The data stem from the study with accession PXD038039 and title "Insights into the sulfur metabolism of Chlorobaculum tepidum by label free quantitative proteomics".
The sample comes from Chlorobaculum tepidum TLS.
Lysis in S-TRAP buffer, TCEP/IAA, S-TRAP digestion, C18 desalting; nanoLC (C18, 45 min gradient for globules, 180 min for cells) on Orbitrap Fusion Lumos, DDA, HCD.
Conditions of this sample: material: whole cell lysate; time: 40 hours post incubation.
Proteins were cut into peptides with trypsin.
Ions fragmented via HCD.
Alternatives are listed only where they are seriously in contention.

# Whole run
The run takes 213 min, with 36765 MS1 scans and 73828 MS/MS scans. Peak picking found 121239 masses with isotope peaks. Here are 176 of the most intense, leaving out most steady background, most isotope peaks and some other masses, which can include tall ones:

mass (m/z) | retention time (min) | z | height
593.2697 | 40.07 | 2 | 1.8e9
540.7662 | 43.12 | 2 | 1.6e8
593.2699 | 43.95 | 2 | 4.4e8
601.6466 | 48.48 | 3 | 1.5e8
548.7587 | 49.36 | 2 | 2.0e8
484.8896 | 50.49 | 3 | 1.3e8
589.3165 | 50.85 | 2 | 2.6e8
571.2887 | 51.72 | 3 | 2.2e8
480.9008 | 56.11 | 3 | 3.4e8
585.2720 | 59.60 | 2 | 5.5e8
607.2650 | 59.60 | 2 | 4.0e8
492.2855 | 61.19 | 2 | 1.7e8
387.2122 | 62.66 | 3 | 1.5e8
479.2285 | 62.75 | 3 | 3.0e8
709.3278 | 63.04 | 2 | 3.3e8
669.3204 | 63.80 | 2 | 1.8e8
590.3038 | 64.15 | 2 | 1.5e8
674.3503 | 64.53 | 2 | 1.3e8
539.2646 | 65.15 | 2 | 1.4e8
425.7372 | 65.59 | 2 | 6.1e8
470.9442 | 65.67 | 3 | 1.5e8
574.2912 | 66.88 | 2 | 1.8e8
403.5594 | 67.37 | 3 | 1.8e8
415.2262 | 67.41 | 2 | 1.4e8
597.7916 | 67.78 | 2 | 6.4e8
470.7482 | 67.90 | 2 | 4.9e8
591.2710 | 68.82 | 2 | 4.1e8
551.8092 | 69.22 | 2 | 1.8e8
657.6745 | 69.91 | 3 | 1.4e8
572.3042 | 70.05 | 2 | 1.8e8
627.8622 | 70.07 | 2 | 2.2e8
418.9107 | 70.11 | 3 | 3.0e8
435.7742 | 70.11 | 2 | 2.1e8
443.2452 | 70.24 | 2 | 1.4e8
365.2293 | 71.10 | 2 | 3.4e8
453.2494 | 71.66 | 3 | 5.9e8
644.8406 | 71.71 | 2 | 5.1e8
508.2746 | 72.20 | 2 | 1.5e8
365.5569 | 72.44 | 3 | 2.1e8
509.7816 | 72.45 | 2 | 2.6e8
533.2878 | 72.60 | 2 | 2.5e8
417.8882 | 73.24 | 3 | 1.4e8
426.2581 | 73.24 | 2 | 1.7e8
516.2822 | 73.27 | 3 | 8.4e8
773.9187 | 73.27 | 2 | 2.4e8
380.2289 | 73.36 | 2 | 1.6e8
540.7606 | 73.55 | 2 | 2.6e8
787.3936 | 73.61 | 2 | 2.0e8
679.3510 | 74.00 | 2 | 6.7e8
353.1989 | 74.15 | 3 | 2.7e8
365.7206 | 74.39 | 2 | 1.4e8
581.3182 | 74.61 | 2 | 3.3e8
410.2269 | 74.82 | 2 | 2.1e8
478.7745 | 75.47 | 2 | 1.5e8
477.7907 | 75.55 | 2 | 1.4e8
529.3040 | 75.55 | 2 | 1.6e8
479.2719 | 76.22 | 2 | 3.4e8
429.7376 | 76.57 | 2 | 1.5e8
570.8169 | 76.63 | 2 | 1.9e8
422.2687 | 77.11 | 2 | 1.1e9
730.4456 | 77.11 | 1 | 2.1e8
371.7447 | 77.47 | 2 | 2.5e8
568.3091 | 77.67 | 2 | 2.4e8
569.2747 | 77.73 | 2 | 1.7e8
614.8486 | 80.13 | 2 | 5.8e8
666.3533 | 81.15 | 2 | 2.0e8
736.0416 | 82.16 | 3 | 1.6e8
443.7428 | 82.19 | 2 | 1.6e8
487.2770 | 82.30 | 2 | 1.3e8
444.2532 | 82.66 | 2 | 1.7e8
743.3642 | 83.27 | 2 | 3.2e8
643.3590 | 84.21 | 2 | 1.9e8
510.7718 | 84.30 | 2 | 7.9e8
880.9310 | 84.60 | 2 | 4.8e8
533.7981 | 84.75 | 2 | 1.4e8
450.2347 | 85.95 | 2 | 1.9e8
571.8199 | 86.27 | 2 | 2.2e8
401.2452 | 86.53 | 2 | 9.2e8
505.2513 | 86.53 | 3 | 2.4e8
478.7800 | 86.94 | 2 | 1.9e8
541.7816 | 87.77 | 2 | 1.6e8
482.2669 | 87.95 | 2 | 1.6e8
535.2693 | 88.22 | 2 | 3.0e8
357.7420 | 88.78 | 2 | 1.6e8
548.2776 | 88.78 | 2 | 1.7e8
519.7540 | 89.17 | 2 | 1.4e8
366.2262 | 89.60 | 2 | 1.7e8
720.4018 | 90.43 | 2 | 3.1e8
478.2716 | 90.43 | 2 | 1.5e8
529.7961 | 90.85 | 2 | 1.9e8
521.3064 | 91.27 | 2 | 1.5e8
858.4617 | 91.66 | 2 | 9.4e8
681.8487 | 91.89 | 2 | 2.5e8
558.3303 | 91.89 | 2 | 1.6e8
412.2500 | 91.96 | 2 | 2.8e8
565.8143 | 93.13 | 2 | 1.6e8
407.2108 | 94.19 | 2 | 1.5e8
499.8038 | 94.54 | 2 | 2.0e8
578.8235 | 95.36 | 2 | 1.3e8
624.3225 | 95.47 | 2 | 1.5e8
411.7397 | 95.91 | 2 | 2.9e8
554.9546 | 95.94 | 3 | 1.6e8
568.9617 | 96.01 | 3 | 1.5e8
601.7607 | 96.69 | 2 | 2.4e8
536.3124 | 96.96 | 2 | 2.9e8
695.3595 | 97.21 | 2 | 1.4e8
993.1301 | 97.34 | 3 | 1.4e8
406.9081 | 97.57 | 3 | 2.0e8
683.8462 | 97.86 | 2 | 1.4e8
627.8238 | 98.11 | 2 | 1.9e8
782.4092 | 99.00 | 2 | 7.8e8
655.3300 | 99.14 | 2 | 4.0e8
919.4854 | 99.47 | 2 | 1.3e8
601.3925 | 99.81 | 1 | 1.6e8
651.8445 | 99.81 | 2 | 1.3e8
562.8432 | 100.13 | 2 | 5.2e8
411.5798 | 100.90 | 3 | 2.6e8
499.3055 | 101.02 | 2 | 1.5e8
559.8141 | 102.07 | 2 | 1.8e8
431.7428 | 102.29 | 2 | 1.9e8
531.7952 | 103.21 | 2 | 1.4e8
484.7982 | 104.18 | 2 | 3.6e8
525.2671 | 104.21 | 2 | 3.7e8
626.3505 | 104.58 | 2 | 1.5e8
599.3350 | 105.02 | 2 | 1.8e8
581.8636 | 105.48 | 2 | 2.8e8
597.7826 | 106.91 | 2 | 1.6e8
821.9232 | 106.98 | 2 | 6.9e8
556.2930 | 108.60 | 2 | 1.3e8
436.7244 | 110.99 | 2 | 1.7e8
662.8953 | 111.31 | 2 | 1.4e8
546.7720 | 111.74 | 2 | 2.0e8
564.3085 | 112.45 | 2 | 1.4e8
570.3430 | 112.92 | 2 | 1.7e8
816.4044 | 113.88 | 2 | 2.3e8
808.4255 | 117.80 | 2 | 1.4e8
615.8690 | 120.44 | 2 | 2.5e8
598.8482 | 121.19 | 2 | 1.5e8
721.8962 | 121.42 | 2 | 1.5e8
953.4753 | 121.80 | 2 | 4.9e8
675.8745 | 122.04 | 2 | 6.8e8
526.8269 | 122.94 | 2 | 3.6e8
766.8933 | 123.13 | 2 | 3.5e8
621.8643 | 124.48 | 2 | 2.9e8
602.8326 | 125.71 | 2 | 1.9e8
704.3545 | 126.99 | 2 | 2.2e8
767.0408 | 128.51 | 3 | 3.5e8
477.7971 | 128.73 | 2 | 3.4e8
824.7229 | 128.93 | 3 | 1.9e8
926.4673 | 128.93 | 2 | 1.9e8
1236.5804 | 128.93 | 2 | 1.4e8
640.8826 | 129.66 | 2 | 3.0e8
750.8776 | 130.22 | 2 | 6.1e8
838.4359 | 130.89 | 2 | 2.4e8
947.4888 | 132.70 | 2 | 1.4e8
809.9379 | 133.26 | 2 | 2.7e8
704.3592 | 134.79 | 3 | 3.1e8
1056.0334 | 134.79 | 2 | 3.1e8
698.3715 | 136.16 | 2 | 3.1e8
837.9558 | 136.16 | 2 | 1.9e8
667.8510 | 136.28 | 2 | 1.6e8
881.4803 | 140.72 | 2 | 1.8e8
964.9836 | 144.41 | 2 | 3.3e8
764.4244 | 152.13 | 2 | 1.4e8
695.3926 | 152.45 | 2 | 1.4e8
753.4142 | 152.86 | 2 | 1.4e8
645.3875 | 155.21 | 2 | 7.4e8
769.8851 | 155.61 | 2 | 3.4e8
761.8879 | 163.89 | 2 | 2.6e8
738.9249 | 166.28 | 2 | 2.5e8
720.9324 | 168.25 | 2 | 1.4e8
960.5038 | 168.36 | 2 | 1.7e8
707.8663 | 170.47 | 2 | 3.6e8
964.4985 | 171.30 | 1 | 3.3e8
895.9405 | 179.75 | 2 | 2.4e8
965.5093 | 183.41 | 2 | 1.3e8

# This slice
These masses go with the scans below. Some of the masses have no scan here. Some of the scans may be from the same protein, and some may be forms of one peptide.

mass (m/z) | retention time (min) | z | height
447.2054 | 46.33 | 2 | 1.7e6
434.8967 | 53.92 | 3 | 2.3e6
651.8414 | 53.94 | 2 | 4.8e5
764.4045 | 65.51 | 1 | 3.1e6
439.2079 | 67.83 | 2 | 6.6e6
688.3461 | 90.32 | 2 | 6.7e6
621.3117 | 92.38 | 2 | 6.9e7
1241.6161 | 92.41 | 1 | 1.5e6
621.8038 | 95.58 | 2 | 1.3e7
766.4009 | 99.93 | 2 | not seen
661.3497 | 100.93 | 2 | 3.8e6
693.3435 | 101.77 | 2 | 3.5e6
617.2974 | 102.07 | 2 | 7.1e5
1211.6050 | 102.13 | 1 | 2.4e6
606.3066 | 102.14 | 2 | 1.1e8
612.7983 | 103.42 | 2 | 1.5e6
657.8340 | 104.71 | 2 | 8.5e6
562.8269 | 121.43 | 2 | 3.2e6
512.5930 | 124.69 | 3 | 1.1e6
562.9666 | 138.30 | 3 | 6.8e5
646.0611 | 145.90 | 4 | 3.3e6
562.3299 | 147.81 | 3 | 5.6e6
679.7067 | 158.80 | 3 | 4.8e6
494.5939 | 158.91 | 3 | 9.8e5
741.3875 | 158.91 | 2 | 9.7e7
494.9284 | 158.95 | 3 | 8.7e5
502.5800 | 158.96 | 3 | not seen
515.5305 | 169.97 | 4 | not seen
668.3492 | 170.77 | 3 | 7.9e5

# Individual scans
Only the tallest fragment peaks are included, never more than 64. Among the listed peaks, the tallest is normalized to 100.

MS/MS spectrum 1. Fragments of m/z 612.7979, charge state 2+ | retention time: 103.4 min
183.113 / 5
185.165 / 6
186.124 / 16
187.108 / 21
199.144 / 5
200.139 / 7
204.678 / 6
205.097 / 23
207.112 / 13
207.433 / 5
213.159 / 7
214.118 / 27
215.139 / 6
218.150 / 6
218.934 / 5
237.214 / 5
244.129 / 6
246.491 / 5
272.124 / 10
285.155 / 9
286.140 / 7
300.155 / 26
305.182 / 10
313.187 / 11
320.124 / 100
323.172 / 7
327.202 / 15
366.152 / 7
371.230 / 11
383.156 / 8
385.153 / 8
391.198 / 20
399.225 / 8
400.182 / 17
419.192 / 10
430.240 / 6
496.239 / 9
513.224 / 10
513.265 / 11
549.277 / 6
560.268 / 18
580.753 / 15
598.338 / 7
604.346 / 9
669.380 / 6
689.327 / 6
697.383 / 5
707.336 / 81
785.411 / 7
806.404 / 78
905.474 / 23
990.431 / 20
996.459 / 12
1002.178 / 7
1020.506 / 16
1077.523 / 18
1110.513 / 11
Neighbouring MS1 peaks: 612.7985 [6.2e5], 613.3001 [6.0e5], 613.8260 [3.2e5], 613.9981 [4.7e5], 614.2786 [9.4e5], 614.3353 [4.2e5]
Match: FGDVVFN(-nh3)GTSAK (prob. 70%)
Labelled peaks: 320.12 (b3), 707.34 (y7), 806.40 (y8), 205.10 (b2), 905.47 (y9), 391.20 (a4), 560.27 (y6), 1077.52 (y11), 1020.51 (y10), 419.19 (b4), 272.12 (y6-NH3++), 305.18 (y3), 200.14 (y2-H2O), 689.33 (y7-H2O), 218.15 (y2), 199.14 (internal VV)

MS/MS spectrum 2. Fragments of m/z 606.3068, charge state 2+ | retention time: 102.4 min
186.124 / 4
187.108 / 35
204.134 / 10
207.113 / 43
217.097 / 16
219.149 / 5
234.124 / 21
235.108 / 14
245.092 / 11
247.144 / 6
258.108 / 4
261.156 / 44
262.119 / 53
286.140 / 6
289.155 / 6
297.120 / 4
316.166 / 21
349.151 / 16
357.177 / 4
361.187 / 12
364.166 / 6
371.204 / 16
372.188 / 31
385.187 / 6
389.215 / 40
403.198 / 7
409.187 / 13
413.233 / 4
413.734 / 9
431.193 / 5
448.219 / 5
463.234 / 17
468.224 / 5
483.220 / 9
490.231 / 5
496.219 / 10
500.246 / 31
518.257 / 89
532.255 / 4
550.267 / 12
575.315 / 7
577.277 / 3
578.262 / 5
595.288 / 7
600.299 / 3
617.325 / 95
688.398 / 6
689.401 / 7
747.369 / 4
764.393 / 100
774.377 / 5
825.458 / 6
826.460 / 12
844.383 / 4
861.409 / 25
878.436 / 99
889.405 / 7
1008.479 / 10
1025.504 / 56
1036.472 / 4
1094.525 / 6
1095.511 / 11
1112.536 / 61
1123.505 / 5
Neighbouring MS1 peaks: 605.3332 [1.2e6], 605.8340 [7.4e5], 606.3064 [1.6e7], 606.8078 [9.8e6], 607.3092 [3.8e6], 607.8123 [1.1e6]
Match: VSFNFVEQGGK (prob. 99%)
Labelled peaks: 764.39 (y7), 878.44 (y8), 617.33 (y6), 518.26 (y5), 1112.54 (y10), 1025.50 (y9), 262.12 (internal FN), 261.16 (y3), 207.11 (internal SF-CO), 389.22 (y4), 187.11 (b2), 372.19 (y4-NH3), 500.25 (y5-H2O), 861.41 (y8-NH3), 234.12 (internal FN-CO), 316.17 (b3-H2O), 371.20 (y4-H2O), 217.10 (internal SF-H2O), 349.15 (internal SFN), 235.11 (internal SF), 409.19 (internal FNF), 361.19 (internal NFV), 1095.51 (y10-NH3), 204.13 (y2), 496.22 (internal SFNF), 1008.48 (b9), 595.29 (b5), 1094.53 (y10-H2O), 247.14 (internal FV), 431.19 (b4-NH3), 219.15 (internal FV-CO), 578.26 (b5-NH3), 448.22 (b4), 490.23 (internal NFVE), 186.12 (y2-H2O), 357.18 (internal VEQ), 258.11 (internal EQ), 747.37 (y7-NH3), 577.28 (b5-H2O), 600.30 (y6-NH3)

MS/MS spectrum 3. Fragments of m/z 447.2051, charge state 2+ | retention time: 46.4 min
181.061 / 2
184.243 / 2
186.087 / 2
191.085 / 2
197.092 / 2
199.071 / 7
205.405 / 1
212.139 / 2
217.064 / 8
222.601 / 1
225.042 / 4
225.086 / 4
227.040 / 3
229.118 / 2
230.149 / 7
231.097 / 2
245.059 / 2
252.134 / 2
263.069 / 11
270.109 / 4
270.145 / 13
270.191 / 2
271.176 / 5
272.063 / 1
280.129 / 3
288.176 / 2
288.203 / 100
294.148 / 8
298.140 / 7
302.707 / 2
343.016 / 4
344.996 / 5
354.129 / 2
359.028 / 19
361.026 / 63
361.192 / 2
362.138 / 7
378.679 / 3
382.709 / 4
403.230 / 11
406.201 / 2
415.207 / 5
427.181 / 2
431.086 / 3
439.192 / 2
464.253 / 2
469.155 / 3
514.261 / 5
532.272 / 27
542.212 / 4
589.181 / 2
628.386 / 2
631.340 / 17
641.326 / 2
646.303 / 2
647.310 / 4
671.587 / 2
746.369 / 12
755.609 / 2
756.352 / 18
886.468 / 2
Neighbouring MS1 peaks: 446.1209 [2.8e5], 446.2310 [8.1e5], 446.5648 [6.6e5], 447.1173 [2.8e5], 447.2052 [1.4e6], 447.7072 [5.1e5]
Match: M(ox)DVEDIR (prob. 99%)
Labelled peaks: 288.20 (y2), 532.27 (y4), 631.34 (y5), 746.37 (y6), 263.07 (b2), 403.23 (y3), 362.14 (b3), 298.14 (b3-CH4SO), 199.07 (b2-CH4SO), 415.21 (precursor-CH4SO++), 271.18 (y2-NH3), 514.26 (y4-H2O), 542.21 (b5-CH4SO), 245.06 (b2-H2O), 427.18 (b4-CH4SO), 270.19 (y2-H2O), 229.12 (internal VE)

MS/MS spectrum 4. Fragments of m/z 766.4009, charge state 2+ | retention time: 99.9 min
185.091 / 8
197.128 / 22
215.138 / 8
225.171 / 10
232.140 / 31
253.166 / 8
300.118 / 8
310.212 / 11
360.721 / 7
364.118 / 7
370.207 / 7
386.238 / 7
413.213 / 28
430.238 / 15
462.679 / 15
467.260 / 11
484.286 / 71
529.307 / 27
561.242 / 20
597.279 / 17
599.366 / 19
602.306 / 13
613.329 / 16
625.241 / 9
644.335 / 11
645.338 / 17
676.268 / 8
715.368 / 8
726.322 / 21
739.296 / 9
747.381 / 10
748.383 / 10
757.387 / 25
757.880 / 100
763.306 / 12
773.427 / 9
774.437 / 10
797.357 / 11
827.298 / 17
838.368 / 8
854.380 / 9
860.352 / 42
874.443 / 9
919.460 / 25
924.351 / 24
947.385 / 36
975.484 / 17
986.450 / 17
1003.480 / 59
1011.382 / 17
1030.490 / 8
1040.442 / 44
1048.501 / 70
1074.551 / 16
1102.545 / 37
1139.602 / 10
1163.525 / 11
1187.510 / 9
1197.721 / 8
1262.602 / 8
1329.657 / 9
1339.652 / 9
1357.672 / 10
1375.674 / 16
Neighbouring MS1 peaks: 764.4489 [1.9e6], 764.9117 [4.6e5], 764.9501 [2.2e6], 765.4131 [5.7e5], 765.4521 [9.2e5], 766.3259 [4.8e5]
Match: RLVDEFGGEVPASR (prob. 90%)
Labelled peaks: 757.88 (precursor-NH3++), 484.29 (b4), 1048.50 (y10), 1003.48 (b9), 1102.55 (b10), 413.21 (y4-NH3), 529.31 (y5), 757.39 (precursor-H2O++), 919.46 (y9), 197.13 (internal VP), 975.48 (a9), 986.45 (b9-NH3), 1074.55 (a10), 613.33 (b5), 1375.67 (y13), 430.24 (y4), 467.26 (b4-NH3), 1163.53 (y11), 1357.67 (b13), 1339.65 (b13-H2O), 874.44 (b8), 715.37 (y7), 1262.60 (y12), 1030.49 (y10-H2O), 253.17 (b2-NH3)
Apparently also in the isolation window: MAVSHAEAGADFVSPSDM(ox)MDGR [z=3] - 232.14 (y2), 597.28 (b6), 625.24 (y5), 726.32 (b7), 797.36 (b8), 827.30 (y7), 854.38 (b9), 924.35 (y8), 1011.38 (y9), 1040.44 (b11), 1187.51 (b12)

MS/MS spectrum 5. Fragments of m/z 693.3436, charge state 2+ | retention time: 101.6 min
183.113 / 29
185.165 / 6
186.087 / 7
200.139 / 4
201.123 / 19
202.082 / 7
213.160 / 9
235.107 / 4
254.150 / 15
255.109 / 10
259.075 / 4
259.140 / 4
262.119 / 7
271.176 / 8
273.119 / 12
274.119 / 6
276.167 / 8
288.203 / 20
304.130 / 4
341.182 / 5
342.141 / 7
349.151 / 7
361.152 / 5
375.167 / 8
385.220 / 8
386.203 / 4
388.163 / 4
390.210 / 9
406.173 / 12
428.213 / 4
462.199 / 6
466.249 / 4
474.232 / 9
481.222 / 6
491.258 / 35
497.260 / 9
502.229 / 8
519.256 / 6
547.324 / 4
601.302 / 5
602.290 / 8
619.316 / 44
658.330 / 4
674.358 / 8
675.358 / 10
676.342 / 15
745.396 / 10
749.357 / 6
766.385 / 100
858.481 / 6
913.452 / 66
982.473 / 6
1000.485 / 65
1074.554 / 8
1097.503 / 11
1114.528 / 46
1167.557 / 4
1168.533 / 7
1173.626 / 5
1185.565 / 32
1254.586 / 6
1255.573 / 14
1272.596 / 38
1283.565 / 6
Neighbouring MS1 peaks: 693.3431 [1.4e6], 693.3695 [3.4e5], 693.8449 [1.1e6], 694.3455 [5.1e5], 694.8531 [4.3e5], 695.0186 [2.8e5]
Match: ISANSFFQTNTR (prob. 99%)
Labelled peaks: 766.39 (y6), 913.45 (y7), 1000.49 (y8), 1114.53 (y9), 619.32 (y5), 1272.60 (y11), 491.26 (y4), 1185.57 (y10), 183.11 (b2-H2O), 201.12 (b2), 254.15 (b3-H2O), 1255.57 (y11-NH3), 273.12 (internal SAN), 1097.50 (y9-NH3), 255.11 (internal SAN-H2O), 390.21 (y3), 474.23 (y4-NH3), 602.29 (b6-H2O), 276.17 (y2), 1168.53 (y10-NH3), 186.09 (internal AN), 349.15 (internal NSF), 202.08 (internal NS), 1254.59 (y11-H2O), 982.47 (y8-H2O), 749.36 (b7-H2O), 601.30 (y5-H2O), 259.14 (y2-NH3), 1167.56 (y10-H2O), 386.20 (b4), 235.11 (internal SF)

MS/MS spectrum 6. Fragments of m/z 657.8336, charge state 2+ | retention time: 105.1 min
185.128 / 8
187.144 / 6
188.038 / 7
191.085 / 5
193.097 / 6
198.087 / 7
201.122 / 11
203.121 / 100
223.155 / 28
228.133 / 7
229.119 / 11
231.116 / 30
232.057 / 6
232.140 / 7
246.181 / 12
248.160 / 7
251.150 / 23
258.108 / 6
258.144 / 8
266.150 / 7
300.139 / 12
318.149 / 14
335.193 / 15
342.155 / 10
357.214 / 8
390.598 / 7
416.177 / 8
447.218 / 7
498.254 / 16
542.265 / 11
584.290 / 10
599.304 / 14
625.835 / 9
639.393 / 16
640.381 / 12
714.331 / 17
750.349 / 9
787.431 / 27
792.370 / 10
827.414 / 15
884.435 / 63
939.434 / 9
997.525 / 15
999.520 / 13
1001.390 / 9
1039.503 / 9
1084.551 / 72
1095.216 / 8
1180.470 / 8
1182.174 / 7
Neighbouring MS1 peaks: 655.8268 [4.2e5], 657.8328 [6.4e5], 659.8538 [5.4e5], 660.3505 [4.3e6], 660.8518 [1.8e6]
Match: MVSLGIDTYSTK (prob. 99%)
Labelled peaks: 203.12 (a2), 1084.55 (y10), 884.44 (y8), 231.12 (b2), 714.33 (y6), 498.25 (y4), 827.41 (y7), 997.53 (y9), 335.19 (y3), 599.30 (y5), 318.15 (b3), 300.14 (b3-H2O), 229.12 (internal ID), 201.12 (internal SL), 357.21 (internal VSLG), 258.14 (internal SLG), 248.16 (y2)

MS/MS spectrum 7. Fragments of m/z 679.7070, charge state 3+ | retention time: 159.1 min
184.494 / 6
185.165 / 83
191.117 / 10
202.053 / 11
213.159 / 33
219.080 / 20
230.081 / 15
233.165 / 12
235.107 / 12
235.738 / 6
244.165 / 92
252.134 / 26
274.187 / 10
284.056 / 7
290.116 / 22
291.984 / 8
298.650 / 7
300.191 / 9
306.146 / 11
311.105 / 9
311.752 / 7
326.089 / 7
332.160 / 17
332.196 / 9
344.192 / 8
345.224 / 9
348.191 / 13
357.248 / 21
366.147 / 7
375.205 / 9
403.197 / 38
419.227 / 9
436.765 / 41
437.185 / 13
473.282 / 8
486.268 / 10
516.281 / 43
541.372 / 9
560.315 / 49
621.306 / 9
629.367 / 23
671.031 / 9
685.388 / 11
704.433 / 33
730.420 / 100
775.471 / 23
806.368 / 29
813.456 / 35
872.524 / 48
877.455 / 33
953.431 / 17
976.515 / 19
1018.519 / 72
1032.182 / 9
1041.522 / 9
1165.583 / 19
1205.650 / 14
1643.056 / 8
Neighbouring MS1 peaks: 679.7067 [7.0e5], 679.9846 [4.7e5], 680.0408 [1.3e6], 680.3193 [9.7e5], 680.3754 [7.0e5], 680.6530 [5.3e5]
Match: VISGAKEFADFPAYAILPK (prob. 99%)
Labelled peaks: 244.17 (y2), 185.17 (a2), 1018.52 (b10), 872.52 (y8), 516.28 (internal PAYAI), 436.77 (y8++), 403.20 (internal PAYA), 213.16 (b2), 704.43 (y6), 629.37 (internal PAYAIL), 775.47 (y7), 357.25 (y3), 1165.58 (b11), 332.16 (internal PAY), 1205.65 (y11), 348.19 (internal YAI), 235.11 (internal AY), 685.39 (b7), 306.15 (internal AYA), 541.37 (y5), 419.23 (internal AYAI), 300.19 (b3), 344.19 (internal SGAK)

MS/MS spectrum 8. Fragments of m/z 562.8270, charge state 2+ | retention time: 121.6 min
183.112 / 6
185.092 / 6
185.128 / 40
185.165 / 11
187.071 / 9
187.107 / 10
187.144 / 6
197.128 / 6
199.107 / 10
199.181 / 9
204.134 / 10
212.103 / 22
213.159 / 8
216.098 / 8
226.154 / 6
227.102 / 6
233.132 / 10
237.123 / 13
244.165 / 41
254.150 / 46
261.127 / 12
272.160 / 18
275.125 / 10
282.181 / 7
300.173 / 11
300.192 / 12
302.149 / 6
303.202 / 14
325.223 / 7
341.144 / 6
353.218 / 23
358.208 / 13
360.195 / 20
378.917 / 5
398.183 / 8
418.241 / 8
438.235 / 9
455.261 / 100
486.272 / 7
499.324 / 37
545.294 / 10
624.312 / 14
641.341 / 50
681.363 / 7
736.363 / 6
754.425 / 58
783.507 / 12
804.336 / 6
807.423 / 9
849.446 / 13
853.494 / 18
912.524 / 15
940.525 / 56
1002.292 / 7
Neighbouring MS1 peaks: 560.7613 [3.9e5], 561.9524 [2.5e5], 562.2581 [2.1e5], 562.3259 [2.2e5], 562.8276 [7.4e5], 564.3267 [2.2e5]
Match: ALSVIWPNPK (prob. 99%)
Labelled peaks: 455.26 (y4), 754.43 (y6), 940.53 (y8), 641.34 (y5), 254.15 (b3-H2O), 244.17 (y2), 185.13 (b2), 353.22 (b4-H2O), 212.10 (internal PN), 853.49 (y7), 272.16 (b3), 624.31 (y5-NH3), 358.21 (y3), 300.19 (internal LSV), 185.17 (internal VI-CO), 300.17 (internal IW), 187.11 (internal SV), 438.24 (y4-NH3), 398.18 (internal WPN), 213.16 (internal VI), 282.18 (internal LSV-H2O), 486.27 (internal SVIW), 226.15 (y2-H2O)

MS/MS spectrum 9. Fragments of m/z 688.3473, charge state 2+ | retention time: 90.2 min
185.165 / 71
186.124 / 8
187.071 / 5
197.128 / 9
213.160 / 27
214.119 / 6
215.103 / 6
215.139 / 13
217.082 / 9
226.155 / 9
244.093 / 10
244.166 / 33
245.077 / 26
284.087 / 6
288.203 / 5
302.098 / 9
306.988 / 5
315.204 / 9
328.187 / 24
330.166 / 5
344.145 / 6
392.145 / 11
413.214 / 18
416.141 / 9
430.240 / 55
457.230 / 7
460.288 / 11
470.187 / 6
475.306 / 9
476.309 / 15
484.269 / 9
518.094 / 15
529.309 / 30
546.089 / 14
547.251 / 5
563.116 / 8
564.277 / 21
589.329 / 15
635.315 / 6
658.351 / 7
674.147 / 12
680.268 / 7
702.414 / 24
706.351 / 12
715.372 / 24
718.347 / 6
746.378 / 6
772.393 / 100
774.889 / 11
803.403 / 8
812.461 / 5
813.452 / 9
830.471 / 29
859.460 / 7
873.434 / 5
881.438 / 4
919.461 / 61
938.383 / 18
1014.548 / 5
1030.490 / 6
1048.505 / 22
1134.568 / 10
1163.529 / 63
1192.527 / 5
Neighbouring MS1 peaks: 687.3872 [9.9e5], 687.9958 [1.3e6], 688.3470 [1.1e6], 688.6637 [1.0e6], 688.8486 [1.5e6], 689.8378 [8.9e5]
Relative to scan 4, this peptide measures about 156.11 Da lighter. Shared peaks include scan 4's y4, y5, y7, y9, y10 and y11. Moved by the same mass: that scan's b4 to 328.19 (b3 here), b5 to 457.23 (b4 here).
Match: LVDEFGGEVPASR (prob. 99%)
Labelled peaks: 772.39 (y8), 185.17 (a2), 1163.53 (y11), 919.46 (y9), 430.24 (y4), 529.31 (y5), 213.16 (b2), 245.08 (internal DE), 328.19 (b3), 715.37 (y7), 1048.51 (y10), 413.21 (y4-NH3), 392.15 (internal DEF), 244.09 (internal GGE), 197.13 (internal VP), 217.08 (internal DE-CO), 658.35 (y6), 457.23 (b4), 344.15 (internal VDE), 215.10 (internal VD), 1030.49 (y10-H2O), 187.07 (internal GE)

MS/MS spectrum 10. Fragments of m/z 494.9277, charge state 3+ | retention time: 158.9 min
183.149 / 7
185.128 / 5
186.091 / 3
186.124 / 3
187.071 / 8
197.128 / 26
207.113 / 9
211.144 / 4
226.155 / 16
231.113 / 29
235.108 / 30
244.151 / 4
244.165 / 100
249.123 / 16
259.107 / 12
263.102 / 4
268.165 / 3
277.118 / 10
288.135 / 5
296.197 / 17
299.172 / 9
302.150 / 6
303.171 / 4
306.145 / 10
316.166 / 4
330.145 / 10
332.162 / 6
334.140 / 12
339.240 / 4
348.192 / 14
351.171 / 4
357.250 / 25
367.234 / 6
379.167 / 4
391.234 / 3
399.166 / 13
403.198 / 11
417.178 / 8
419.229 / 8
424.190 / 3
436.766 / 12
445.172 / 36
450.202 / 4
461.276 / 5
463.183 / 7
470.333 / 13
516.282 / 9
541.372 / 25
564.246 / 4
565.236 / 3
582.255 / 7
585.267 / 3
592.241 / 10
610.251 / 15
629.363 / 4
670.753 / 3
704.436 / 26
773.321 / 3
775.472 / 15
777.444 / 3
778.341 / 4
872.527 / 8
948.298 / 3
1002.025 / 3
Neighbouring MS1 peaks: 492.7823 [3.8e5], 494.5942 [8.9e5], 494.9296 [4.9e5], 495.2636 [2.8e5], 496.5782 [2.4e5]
Match: EFADFPAYAILPK isolated at M+1 (prob. 99%)
Labelled peaks: 244.17 (y2), 445.17 (b4-H2O), 235.11 (internal AY), 704.44 (y6), 357.25 (y3), 541.37 (y5), 249.12 (a2), 226.16 (y2-H2O), 610.25 (b5), 775.47 (y7), 348.19 (internal YAI), 470.33 (y4), 259.11 (b2-H2O), 436.77 (y8++), 334.14 (internal FAD), 403.20 (internal PAYA), 277.12 (b2), 330.15 (b3-H2O), 592.24 (b5-H2O), 306.15 (internal AYA), 516.28 (internal PAYAI), 207.11 (internal AY-CO), 872.53 (y8), 419.23 (internal AYAI), 187.07 (internal AD), 183.15 (internal LP-CO), 463.18 (b4), 582.26 (a5), 332.16 (internal PAY), 461.28 (internal YAIL), 185.13 (internal AI), 211.14 (internal LP), 778.34 (b7), 629.36 (internal PAYAIL), 339.24 (y3-H2O), 263.10 (internal DF), 316.17 (internal FPA)

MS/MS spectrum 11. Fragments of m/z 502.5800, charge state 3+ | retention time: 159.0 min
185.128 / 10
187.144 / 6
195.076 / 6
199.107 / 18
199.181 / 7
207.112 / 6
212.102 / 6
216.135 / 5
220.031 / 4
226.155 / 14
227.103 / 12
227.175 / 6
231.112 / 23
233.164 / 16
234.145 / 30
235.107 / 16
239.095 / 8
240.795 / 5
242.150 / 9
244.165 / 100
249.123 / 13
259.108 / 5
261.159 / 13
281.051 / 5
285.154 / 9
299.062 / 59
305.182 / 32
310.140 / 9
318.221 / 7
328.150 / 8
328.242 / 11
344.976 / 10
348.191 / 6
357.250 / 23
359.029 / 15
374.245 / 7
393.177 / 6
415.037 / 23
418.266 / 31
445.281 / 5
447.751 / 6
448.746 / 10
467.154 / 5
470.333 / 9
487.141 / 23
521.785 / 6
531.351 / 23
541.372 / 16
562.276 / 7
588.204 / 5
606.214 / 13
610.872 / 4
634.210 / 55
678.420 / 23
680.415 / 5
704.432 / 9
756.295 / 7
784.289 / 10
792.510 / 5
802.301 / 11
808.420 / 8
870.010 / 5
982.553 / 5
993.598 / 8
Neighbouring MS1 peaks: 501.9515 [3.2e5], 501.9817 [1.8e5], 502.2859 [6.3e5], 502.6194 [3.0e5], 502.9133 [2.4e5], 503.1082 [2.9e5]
Against scan 7, this peptide measures about 531.38 Da lighter. Recurring here: scan 7's y2, y3, y5 and y6. Moved by the same mass: that scan's b10 to 487.14 (b4 here), b11 to 634.21 (b5 here).
Match: EFADFPAYAILPK with an aluminium ion in place of three protons (+23.958 Da) (unlocalised) (prob. 90%)
Labelled peaks: 244.17 (y2), 634.21 (b5), 357.25 (y3), 487.14 (b4), 541.37 (y5), 226.16 (y2-H2O), 606.21 (a5), 802.30 (b7), 784.29 (b7-H2O), 704.43 (y6), 470.33 (y4), 348.19 (internal YAI)

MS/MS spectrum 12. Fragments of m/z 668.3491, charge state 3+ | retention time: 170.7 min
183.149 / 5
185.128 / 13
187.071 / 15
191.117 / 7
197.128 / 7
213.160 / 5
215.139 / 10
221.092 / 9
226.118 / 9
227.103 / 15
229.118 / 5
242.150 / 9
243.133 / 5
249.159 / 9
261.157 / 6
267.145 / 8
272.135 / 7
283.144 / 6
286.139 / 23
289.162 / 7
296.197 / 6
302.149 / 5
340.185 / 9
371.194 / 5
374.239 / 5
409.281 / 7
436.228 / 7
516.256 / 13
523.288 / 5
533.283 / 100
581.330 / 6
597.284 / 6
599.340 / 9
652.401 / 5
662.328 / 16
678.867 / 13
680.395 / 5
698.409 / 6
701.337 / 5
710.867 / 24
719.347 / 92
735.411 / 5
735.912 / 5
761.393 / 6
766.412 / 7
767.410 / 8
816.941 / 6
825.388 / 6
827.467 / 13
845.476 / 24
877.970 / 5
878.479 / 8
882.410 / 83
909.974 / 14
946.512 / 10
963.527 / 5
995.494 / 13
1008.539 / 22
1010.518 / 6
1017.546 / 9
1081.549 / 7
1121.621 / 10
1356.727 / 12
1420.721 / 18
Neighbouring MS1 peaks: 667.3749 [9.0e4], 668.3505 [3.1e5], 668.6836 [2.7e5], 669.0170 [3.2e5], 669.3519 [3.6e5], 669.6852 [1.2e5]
Match: ELDKLVFYLYGEPFNR (prob. 99%)
Labelled peaks: 533.28 (y4), 719.35 (y6), 882.41 (y7), 845.48 (b7), 1008.54 (b8), 662.33 (y5), 227.10 (internal EP), 187.07 (internal GE), 516.26 (y4-NH3), 827.47 (b7-H2O), 995.49 (y8), 215.14 (a2), 1121.62 (b9), 599.34 (b5), 221.09 (internal YG), 267.15 (y4++), 289.16 (y2), 272.14 (y2-NH3), 436.23 (y3), 581.33 (b5-H2O), 698.41 (b6), 680.40 (b6-H2O), 243.13 (b2), 229.12 (internal LD), 523.29 (internal LVFY), 213.16 (internal LV), 701.34 (y6-H2O)
Apparently also in the isolation window: AIGEVLPELAGKLDGFAM(ox)R [z=3] - 185.13 (b2), 242.15 (b3), 371.19 (b4), 597.28 (y5), 825.39 (y7), 1081.55 (y10), 1420.72 (y13)

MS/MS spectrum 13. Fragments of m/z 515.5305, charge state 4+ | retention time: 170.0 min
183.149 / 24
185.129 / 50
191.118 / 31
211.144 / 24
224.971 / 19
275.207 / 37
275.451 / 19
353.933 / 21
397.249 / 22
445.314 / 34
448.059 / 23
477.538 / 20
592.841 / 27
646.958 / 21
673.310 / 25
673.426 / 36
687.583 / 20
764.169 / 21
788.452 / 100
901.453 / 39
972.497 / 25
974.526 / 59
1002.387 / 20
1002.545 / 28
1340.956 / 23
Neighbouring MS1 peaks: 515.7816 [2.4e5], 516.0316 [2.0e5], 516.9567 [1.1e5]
Match: IAFFAHTSPLWDDLGLKK (prob. 90%)
Labelled peaks: 788.45 (y7), 974.53 (y8), 185.13 (b2), 275.21 (y2), 673.43 (y6), 445.31 (y4), 592.84 (y10++), 972.50 (b9), 211.14 (internal PL), 183.15 (internal PL-CO)

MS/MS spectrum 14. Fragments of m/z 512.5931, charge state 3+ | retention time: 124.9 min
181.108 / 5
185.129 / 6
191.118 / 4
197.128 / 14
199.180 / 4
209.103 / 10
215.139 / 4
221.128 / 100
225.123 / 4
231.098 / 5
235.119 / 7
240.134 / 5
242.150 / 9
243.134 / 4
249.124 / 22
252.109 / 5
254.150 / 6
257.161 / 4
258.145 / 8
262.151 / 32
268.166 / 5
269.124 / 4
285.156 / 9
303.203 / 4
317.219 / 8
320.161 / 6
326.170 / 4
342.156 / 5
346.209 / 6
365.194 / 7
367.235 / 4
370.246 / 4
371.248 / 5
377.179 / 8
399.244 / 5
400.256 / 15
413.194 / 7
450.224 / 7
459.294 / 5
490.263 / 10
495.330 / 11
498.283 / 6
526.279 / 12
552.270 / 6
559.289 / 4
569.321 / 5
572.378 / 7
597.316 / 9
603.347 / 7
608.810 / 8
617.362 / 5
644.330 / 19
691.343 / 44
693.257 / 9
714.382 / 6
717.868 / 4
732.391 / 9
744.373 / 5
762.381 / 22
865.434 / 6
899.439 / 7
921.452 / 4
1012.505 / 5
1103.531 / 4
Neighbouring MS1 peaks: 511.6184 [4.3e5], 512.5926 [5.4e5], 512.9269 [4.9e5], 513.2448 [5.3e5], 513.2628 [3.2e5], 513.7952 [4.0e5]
Match: TFALGFHAPGNFEK (prob. 99%)
Labelled peaks: 221.13 (a2), 691.34 (y6), 249.12 (b2), 762.38 (y7), 644.33 (y12++), 209.10 (internal HA), 490.26 (b5), 242.15 (internal ALG), 258.15 (y2-H2O), 608.81 (y11++), 899.44 (y8), 450.22 (y8++), 413.19 (internal GFHA), 185.13 (internal AL), 552.27 (y10++), 320.16 (b3), 342.16 (internal GFH), 181.11 (internal HA-CO), 744.37 (y7-H2O), 717.87 (y13++), 1103.53 (y10), 269.12 (internal PGN)

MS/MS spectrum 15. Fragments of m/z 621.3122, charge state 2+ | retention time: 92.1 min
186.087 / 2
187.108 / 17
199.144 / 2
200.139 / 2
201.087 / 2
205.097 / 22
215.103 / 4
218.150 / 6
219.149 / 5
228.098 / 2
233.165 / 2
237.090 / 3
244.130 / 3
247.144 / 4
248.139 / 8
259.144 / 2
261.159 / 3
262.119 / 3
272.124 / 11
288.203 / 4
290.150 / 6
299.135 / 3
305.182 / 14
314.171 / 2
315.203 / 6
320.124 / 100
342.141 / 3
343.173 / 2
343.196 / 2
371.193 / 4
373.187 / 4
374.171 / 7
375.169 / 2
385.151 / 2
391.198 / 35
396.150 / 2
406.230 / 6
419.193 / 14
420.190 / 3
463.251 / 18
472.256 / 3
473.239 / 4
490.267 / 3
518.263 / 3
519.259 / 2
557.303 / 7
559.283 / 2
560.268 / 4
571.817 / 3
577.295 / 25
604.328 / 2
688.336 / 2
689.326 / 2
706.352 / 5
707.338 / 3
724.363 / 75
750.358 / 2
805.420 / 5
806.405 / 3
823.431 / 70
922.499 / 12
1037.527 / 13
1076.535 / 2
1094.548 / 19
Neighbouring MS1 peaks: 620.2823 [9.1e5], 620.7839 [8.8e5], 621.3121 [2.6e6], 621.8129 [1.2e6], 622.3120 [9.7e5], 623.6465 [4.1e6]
Match: FGDVVFNGTSAK (prob. 99%)
Labelled peaks: 320.12 (b3), 724.36 (y7), 823.43 (y8), 391.20 (a4), 577.30 (y6), 205.10 (b2), 1094.55 (y11), 463.25 (y5), 187.11 (internal DV-CO), 305.18 (y3), 419.19 (b4), 1037.53 (y10), 922.50 (y9), 272.12 (internal GDV), 218.15 (y2), 406.23 (y4), 805.42 (y8-H2O), 219.15 (internal VF-CO), 706.35 (y7-H2O), 247.14 (internal VF), 215.10 (internal DV), 371.19 (internal GDVV), 560.27 (y6-NH3), 518.26 (b5), 490.27 (a5), 262.12 (internal FN), 806.41 (y8-NH3), 420.19 (internal FNGT), 707.34 (y7-NH3), 1076.54 (y11-H2O), 199.14 (internal VV), 200.14 (y2-H2O), 559.28 (y6-H2O), 314.17 (internal DVV)

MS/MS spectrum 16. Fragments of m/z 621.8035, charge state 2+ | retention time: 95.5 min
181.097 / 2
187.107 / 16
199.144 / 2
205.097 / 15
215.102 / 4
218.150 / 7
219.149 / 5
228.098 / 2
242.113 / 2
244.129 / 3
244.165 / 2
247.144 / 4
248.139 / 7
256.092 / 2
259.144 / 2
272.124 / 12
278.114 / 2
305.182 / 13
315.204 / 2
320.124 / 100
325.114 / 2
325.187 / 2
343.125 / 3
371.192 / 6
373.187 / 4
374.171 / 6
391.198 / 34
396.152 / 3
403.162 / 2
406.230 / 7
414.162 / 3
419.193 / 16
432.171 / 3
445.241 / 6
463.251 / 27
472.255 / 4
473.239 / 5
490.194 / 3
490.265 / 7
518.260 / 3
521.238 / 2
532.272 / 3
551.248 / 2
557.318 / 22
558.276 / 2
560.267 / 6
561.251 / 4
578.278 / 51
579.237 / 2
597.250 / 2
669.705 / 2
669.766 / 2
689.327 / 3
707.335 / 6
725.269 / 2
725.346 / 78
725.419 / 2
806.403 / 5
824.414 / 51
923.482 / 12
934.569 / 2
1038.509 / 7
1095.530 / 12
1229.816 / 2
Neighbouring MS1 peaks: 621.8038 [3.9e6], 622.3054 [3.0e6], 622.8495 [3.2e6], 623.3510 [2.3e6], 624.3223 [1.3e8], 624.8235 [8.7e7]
Relative to scan 15, the neutral mass is about 0.98 Da heavier. The peaks in common include that scan's b2, b3, b4, b5, y2, y3, y4 and y5. Moved by the same mass: scan 15's y6 to 578.28, y7 to 725.35, y8 to 824.41, y9 to 923.48, y10 to 1038.51.
Match: FGDVVFN(deam)GTSAK (prob. 99%)
Labelled peaks: 320.12 (b3), 725.35 (y7), 578.28 (y6), 824.41 (y8), 391.20 (a4), 463.25 (y5), 419.19 (b4), 187.11 (internal DV-CO), 205.10 (b2), 305.18 (y3), 1095.53 (y11), 923.48 (y9), 272.12 (internal GDV), 1038.51 (y10), 490.27 (a5), 406.23 (y4), 218.15 (y2), 560.27 (y6-H2O), 707.34 (y7-H2O), 371.19 (internal GDVV), 445.24 (y5-H2O), 219.15 (internal VF-CO), 806.40 (y8-H2O), 215.10 (internal DV), 247.14 (internal VF), 561.25 (y6-NH3), 518.26 (b5), 199.14 (internal VV)

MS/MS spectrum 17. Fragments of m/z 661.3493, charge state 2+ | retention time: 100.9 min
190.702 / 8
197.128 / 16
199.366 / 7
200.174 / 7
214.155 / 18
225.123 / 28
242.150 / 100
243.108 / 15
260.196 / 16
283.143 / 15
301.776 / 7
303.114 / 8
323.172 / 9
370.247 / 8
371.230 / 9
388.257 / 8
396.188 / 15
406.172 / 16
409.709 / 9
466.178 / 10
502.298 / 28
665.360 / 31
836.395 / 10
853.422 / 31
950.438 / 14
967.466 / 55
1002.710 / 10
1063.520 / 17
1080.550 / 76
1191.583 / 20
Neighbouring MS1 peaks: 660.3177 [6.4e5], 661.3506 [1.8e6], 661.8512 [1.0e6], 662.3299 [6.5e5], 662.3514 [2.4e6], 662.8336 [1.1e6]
Match: IQLNGMYNQIK (prob. 99%)
Labelled peaks: 242.15 (b2), 1080.55 (y9), 967.47 (y8), 665.36 (y5), 853.42 (y7), 225.12 (b2-NH3), 502.30 (y4), 1191.58 (y10-NH3), 214.16 (a2), 1063.52 (y9-NH3), 406.17 (internal YNQ), 260.20 (y2), 243.11 (internal NQ), 950.44 (y8-NH3), 466.18 (internal NGMY), 836.40 (y7-NH3), 371.23 (y3-NH3), 303.11 (internal NGM), 388.26 (y3), 370.25 (y3-H2O)

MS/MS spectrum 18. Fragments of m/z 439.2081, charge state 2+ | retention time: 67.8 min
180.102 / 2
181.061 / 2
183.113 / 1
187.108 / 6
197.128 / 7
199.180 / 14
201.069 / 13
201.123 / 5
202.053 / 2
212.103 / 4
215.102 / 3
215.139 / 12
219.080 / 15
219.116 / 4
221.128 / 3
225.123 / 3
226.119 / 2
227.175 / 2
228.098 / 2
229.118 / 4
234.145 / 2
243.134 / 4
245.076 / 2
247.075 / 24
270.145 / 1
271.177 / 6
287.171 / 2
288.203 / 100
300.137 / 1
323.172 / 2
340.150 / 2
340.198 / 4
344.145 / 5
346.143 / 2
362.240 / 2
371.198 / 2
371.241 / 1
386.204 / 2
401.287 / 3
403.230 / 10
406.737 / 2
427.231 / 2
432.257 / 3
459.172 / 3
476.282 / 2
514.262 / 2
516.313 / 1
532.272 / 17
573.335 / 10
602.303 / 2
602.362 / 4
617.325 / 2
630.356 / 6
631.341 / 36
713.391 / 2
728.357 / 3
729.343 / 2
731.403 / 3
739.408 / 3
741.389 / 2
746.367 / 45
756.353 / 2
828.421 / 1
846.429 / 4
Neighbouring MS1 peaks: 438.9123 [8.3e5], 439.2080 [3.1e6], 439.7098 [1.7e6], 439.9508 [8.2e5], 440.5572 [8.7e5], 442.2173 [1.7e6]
Against scan 3, this peptide measures about 15.99 Da lighter. The peaks in common include that scan's y2, y3, y4, y5 and y6. Moved by the same mass: that scan's b2 to 247.08, b3 to 346.14.
Match: MDVEDIR (prob. 99%)
Labelled peaks: 288.20 (y2), 746.37 (y6), 631.34 (y5), 247.08 (b2), 532.27 (y4), 219.08 (a2), 403.23 (y3), 271.18 (y2-NH3), 187.11 (internal DV-CO), 201.12 (internal VE-CO), 344.15 (internal DVE), 229.12 (internal VE), 215.10 (internal DV), 459.17 (internal DVED), 728.36 (y6-H2O), 514.26 (y4-H2O), 729.34 (y6-NH3), 386.20 (y3-NH3), 245.08 (internal ED), 346.14 (b3)

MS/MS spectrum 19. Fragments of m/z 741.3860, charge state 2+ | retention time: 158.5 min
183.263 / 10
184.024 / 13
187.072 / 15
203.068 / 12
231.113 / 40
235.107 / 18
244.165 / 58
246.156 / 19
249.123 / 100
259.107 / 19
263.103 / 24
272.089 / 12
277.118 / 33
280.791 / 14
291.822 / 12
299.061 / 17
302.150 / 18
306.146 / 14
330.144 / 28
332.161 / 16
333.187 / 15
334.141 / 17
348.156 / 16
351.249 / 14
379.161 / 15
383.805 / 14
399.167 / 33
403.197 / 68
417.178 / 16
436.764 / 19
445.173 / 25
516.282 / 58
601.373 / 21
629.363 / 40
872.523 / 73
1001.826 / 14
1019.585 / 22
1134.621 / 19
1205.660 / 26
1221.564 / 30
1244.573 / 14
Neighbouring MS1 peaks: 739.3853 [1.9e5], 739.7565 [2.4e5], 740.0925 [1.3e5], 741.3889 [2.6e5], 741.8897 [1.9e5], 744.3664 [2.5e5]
Against scan 7, this peptide measures about 555.34 Da lighter. Recurring here: that scan's y2, y8, y8++ and y11.
Match: EFADFPAYAILPK (prob. 90%)
Labelled peaks: 249.12 (a2), 872.52 (y8), 403.20 (internal PAYA), 516.28 (internal PAYAI), 244.17 (y2), 629.36 (internal PAYAIL), 277.12 (b2), 330.14 (b3-H2O), 1205.66 (y11), 445.17 (b4-H2O), 263.10 (internal DF), 1019.59 (y9), 259.11 (b2-H2O), 1134.62 (y10), 436.76 (y8++), 235.11 (internal AY), 334.14 (internal FAD), 348.16 (b3), 332.16 (internal PAY), 187.07 (internal AD), 306.15 (internal AYA)

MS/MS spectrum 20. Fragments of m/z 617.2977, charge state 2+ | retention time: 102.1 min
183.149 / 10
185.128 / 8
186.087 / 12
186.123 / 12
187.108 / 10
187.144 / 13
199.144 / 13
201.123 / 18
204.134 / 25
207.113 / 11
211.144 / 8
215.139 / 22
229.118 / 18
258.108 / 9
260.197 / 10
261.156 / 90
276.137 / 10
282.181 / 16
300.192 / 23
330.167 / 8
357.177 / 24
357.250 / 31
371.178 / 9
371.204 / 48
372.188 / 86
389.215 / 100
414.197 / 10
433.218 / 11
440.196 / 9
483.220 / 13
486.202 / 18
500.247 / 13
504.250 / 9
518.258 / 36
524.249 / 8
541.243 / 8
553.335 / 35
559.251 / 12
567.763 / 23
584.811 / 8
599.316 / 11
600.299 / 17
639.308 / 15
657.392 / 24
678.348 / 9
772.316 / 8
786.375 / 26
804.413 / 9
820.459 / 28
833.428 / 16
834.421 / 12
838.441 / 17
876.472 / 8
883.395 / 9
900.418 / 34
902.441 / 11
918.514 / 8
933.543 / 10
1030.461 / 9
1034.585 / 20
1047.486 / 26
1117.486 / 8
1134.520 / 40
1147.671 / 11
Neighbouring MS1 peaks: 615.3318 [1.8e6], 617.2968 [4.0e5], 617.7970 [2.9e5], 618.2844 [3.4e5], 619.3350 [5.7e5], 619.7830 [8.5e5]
Against scan 2, this peptide measures about 21.98 Da heavier. The peaks in common include that scan's b2, y2, y3 and y4. Shifted by that mass: scan 2's b9 to 1030.46, y6 to 639.31, y7 to 786.38, y8 to 900.42, y9 to 1047.49.
Match: VSFNFVEQGGK with a sodium ion in place of a proton (+21.982 Da) (unlocalised) (prob. 90%)
Labelled peaks: 389.22 (y4), 261.16 (y3), 372.19 (y4-NH3), 371.20 (y4-H2O), 1134.52 (y10), 900.42 (y8), 786.38 (y7), 1047.49 (y9), 204.13 (y2), 567.76 (y10++), 639.31 (y6), 186.09 (internal QG), 186.12 (y2-H2O), 559.25 (y10-NH3++), 187.11 (b2), 1030.46 (b9), 883.40 (y8-NH3), 1117.49 (y10-NH3), 524.25 (y9++)

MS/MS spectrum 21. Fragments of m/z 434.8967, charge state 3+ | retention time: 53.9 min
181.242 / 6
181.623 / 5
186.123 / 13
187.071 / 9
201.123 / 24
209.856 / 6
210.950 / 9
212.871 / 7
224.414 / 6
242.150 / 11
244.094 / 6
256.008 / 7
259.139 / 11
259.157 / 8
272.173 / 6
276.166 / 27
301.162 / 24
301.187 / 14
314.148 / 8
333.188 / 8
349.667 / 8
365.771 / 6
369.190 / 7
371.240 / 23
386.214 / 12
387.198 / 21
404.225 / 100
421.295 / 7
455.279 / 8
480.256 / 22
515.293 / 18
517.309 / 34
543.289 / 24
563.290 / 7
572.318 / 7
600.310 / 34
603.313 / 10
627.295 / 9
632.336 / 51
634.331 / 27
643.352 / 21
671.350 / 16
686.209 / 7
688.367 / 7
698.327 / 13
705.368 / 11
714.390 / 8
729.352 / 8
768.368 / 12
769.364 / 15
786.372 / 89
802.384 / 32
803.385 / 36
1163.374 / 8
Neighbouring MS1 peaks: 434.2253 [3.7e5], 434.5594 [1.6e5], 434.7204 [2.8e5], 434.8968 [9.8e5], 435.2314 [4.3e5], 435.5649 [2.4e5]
Match: GSRLEGADIQTR (prob. 99%)
Labelled peaks: 404.23 (y3), 786.37 (b8), 632.34 (y5), 600.31 (b6), 517.31 (y4), 276.17 (y2), 543.29 (b5), 301.16 (b3), 387.20 (y3-NH3), 643.35 (a7), 515.29 (a5), 671.35 (b7), 768.37 (b8-H2O), 386.21 (y3-H2O), 259.14 (y2-NH3), 242.15 (internal IQ), 187.07 (internal EG), 259.16 (y4++), 572.32 (a6), 244.09 (internal GAD)

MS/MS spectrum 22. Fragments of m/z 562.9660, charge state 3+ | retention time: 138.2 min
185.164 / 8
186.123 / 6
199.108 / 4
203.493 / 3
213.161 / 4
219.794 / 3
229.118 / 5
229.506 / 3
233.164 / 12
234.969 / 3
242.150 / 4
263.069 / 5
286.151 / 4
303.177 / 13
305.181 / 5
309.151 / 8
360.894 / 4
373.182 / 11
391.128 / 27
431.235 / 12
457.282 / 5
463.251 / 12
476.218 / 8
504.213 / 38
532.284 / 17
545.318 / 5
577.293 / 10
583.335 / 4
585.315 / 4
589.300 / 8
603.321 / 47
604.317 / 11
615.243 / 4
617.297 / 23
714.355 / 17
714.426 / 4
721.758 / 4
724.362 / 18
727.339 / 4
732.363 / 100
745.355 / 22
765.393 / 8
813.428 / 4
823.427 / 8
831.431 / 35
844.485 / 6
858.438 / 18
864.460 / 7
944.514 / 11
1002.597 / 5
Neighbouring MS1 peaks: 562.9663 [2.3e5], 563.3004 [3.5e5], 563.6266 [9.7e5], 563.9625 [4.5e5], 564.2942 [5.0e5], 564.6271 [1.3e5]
Against scan 15, the neutral mass is about 445.27 Da heavier. Shared peaks include that scan's y3, y5, y6, y7 and y8. Shifted by that mass: scan 15's b3 to 765.39 (b7 here), b4 to 864.46 (b8 here).
Match: FLGKFGDVVFNGTSAK (prob. 90%)
Labelled peaks: 724.36 (y7), 463.25 (y5), 233.16 (a2), 577.29 (y6), 823.43 (y8), 765.39 (b7), 864.46 (b8), 305.18 (y3)
Apparently also in the isolation window: M(ox)DQLIQLVEATQQR [z=3] - 263.07 (b2), 303.18 (y2), 391.13 (b3), 431.24 (y3), 504.21 (b4), 532.28 (y4), 603.32 (y5), 617.30 (b5), 732.36 (y6), 745.36 (b6), 831.43 (y7), 858.44 (b7), 944.51 (y8)

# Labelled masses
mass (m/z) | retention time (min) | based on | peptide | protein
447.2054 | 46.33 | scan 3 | M(ox)DVEDIR | nth
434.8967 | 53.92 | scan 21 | GSRLEGADIQTR | Photosystem P840 reaction center, large subunit (Q8KAY0)
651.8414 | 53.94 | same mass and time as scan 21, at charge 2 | GSRLEGADIQTR | Photosystem P840 reaction center, large subunit (Q8KAY0)
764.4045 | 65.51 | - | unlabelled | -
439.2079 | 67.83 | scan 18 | MDVEDIR | nth
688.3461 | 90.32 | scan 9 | LVDEFGGEVPASR | nth
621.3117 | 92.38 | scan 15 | FGDVVFNGTSAK | Photosystem P840 reaction center, large subunit (Q8KAY0)
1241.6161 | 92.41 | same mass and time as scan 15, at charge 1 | FGDVVFNGTSAK | Photosystem P840 reaction center, large subunit (Q8KAY0)
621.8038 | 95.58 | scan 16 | FGDVVFN(deam)GTSAK | Photosystem P840 reaction center, large subunit (Q8KAY0)
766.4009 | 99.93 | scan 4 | RLVDEFGGEVPASR | nth
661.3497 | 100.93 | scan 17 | IQLNGMYNQIK | Photosystem P840 reaction center, large subunit (Q8KAY0)
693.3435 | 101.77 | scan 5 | ISANSFFQTNTR | CT0009
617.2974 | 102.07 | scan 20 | VSFNFVEQGGK with a sodium ion in place of a proton (+21.982 Da) (unlocalised) | Photosystem P840 reaction center, large subunit (Q8KAY0)
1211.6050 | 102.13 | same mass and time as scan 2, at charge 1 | VSFNFVEQGGK | Photosystem P840 reaction center, large subunit (Q8KAY0)
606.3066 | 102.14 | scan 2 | VSFNFVEQGGK | Photosystem P840 reaction center, large subunit (Q8KAY0)
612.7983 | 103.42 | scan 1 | FGDVVFN(-nh3)GTSAK (uncertain) | Photosystem P840 reaction center, large subunit (Q8KAY0), if the peptide is right
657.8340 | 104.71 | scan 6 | MVSLGIDTYSTK | Photosystem P840 reaction center, large subunit (Q8KAY0)
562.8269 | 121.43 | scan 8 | ALSVIWPNPK | nth
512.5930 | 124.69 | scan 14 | TFALGFHAPGNFEK | CT0009
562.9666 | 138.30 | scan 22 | FLGKFGDVVFNGTSAK | Photosystem P840 reaction center, large subunit (Q8KAY0)
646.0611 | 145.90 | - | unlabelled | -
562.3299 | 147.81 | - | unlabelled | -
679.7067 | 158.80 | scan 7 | VISGAKEFADFPAYAILPK | Photosystem P840 reaction center, large subunit (Q8KAY0)
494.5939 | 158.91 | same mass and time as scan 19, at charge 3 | EFADFPAYAILPK | Photosystem P840 reaction center, large subunit (Q8KAY0)
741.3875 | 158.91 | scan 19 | EFADFPAYAILPK | Photosystem P840 reaction center, large subunit (Q8KAY0)
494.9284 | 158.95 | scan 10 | EFADFPAYAILPK isolated at M+1 | Photosystem P840 reaction center, large subunit (Q8KAY0)
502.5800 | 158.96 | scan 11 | EFADFPAYAILPK with an aluminium ion in place of three protons (+23.958 Da) (unlocalised) | Photosystem P840 reaction center, large subunit (Q8KAY0)
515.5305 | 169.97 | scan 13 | IAFFAHTSPLWDDLGLKK | Photosystem P840 reaction center, large subunit (Q8KAY0)
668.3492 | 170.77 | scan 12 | ELDKLVFYLYGEPFNR | Photosystem P840 reaction center, large subunit (Q8KAY0)

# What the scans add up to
- Scans 2, 6, 7, 10, 11, 12, 13, 15, 16, 17, 19, 20, 21 and 22: 10 peptides of Photosystem P840 reaction center, large subunit (CT2020, Q8KAY0). These scans cover residues 121-132, 185-200, 312-357, 398-408, 503-520 and 636-647 of its 731 residues. Scan 1 may belong here too.
- Scans 3, 4, 8, 9 and 18: 4 peptides of Endonuclease III (nth, Q8KBS3). These scans cover residues 15-24, 70-76 and 98-111 of its 213 residues.
- Scans 5 and 14: 2 peptides of Uncharacterized RNA methyltransferase CT0009 (CT0009, Q8KGF9). These scans cover residues 167-180 and 305-316 of its 483 residues.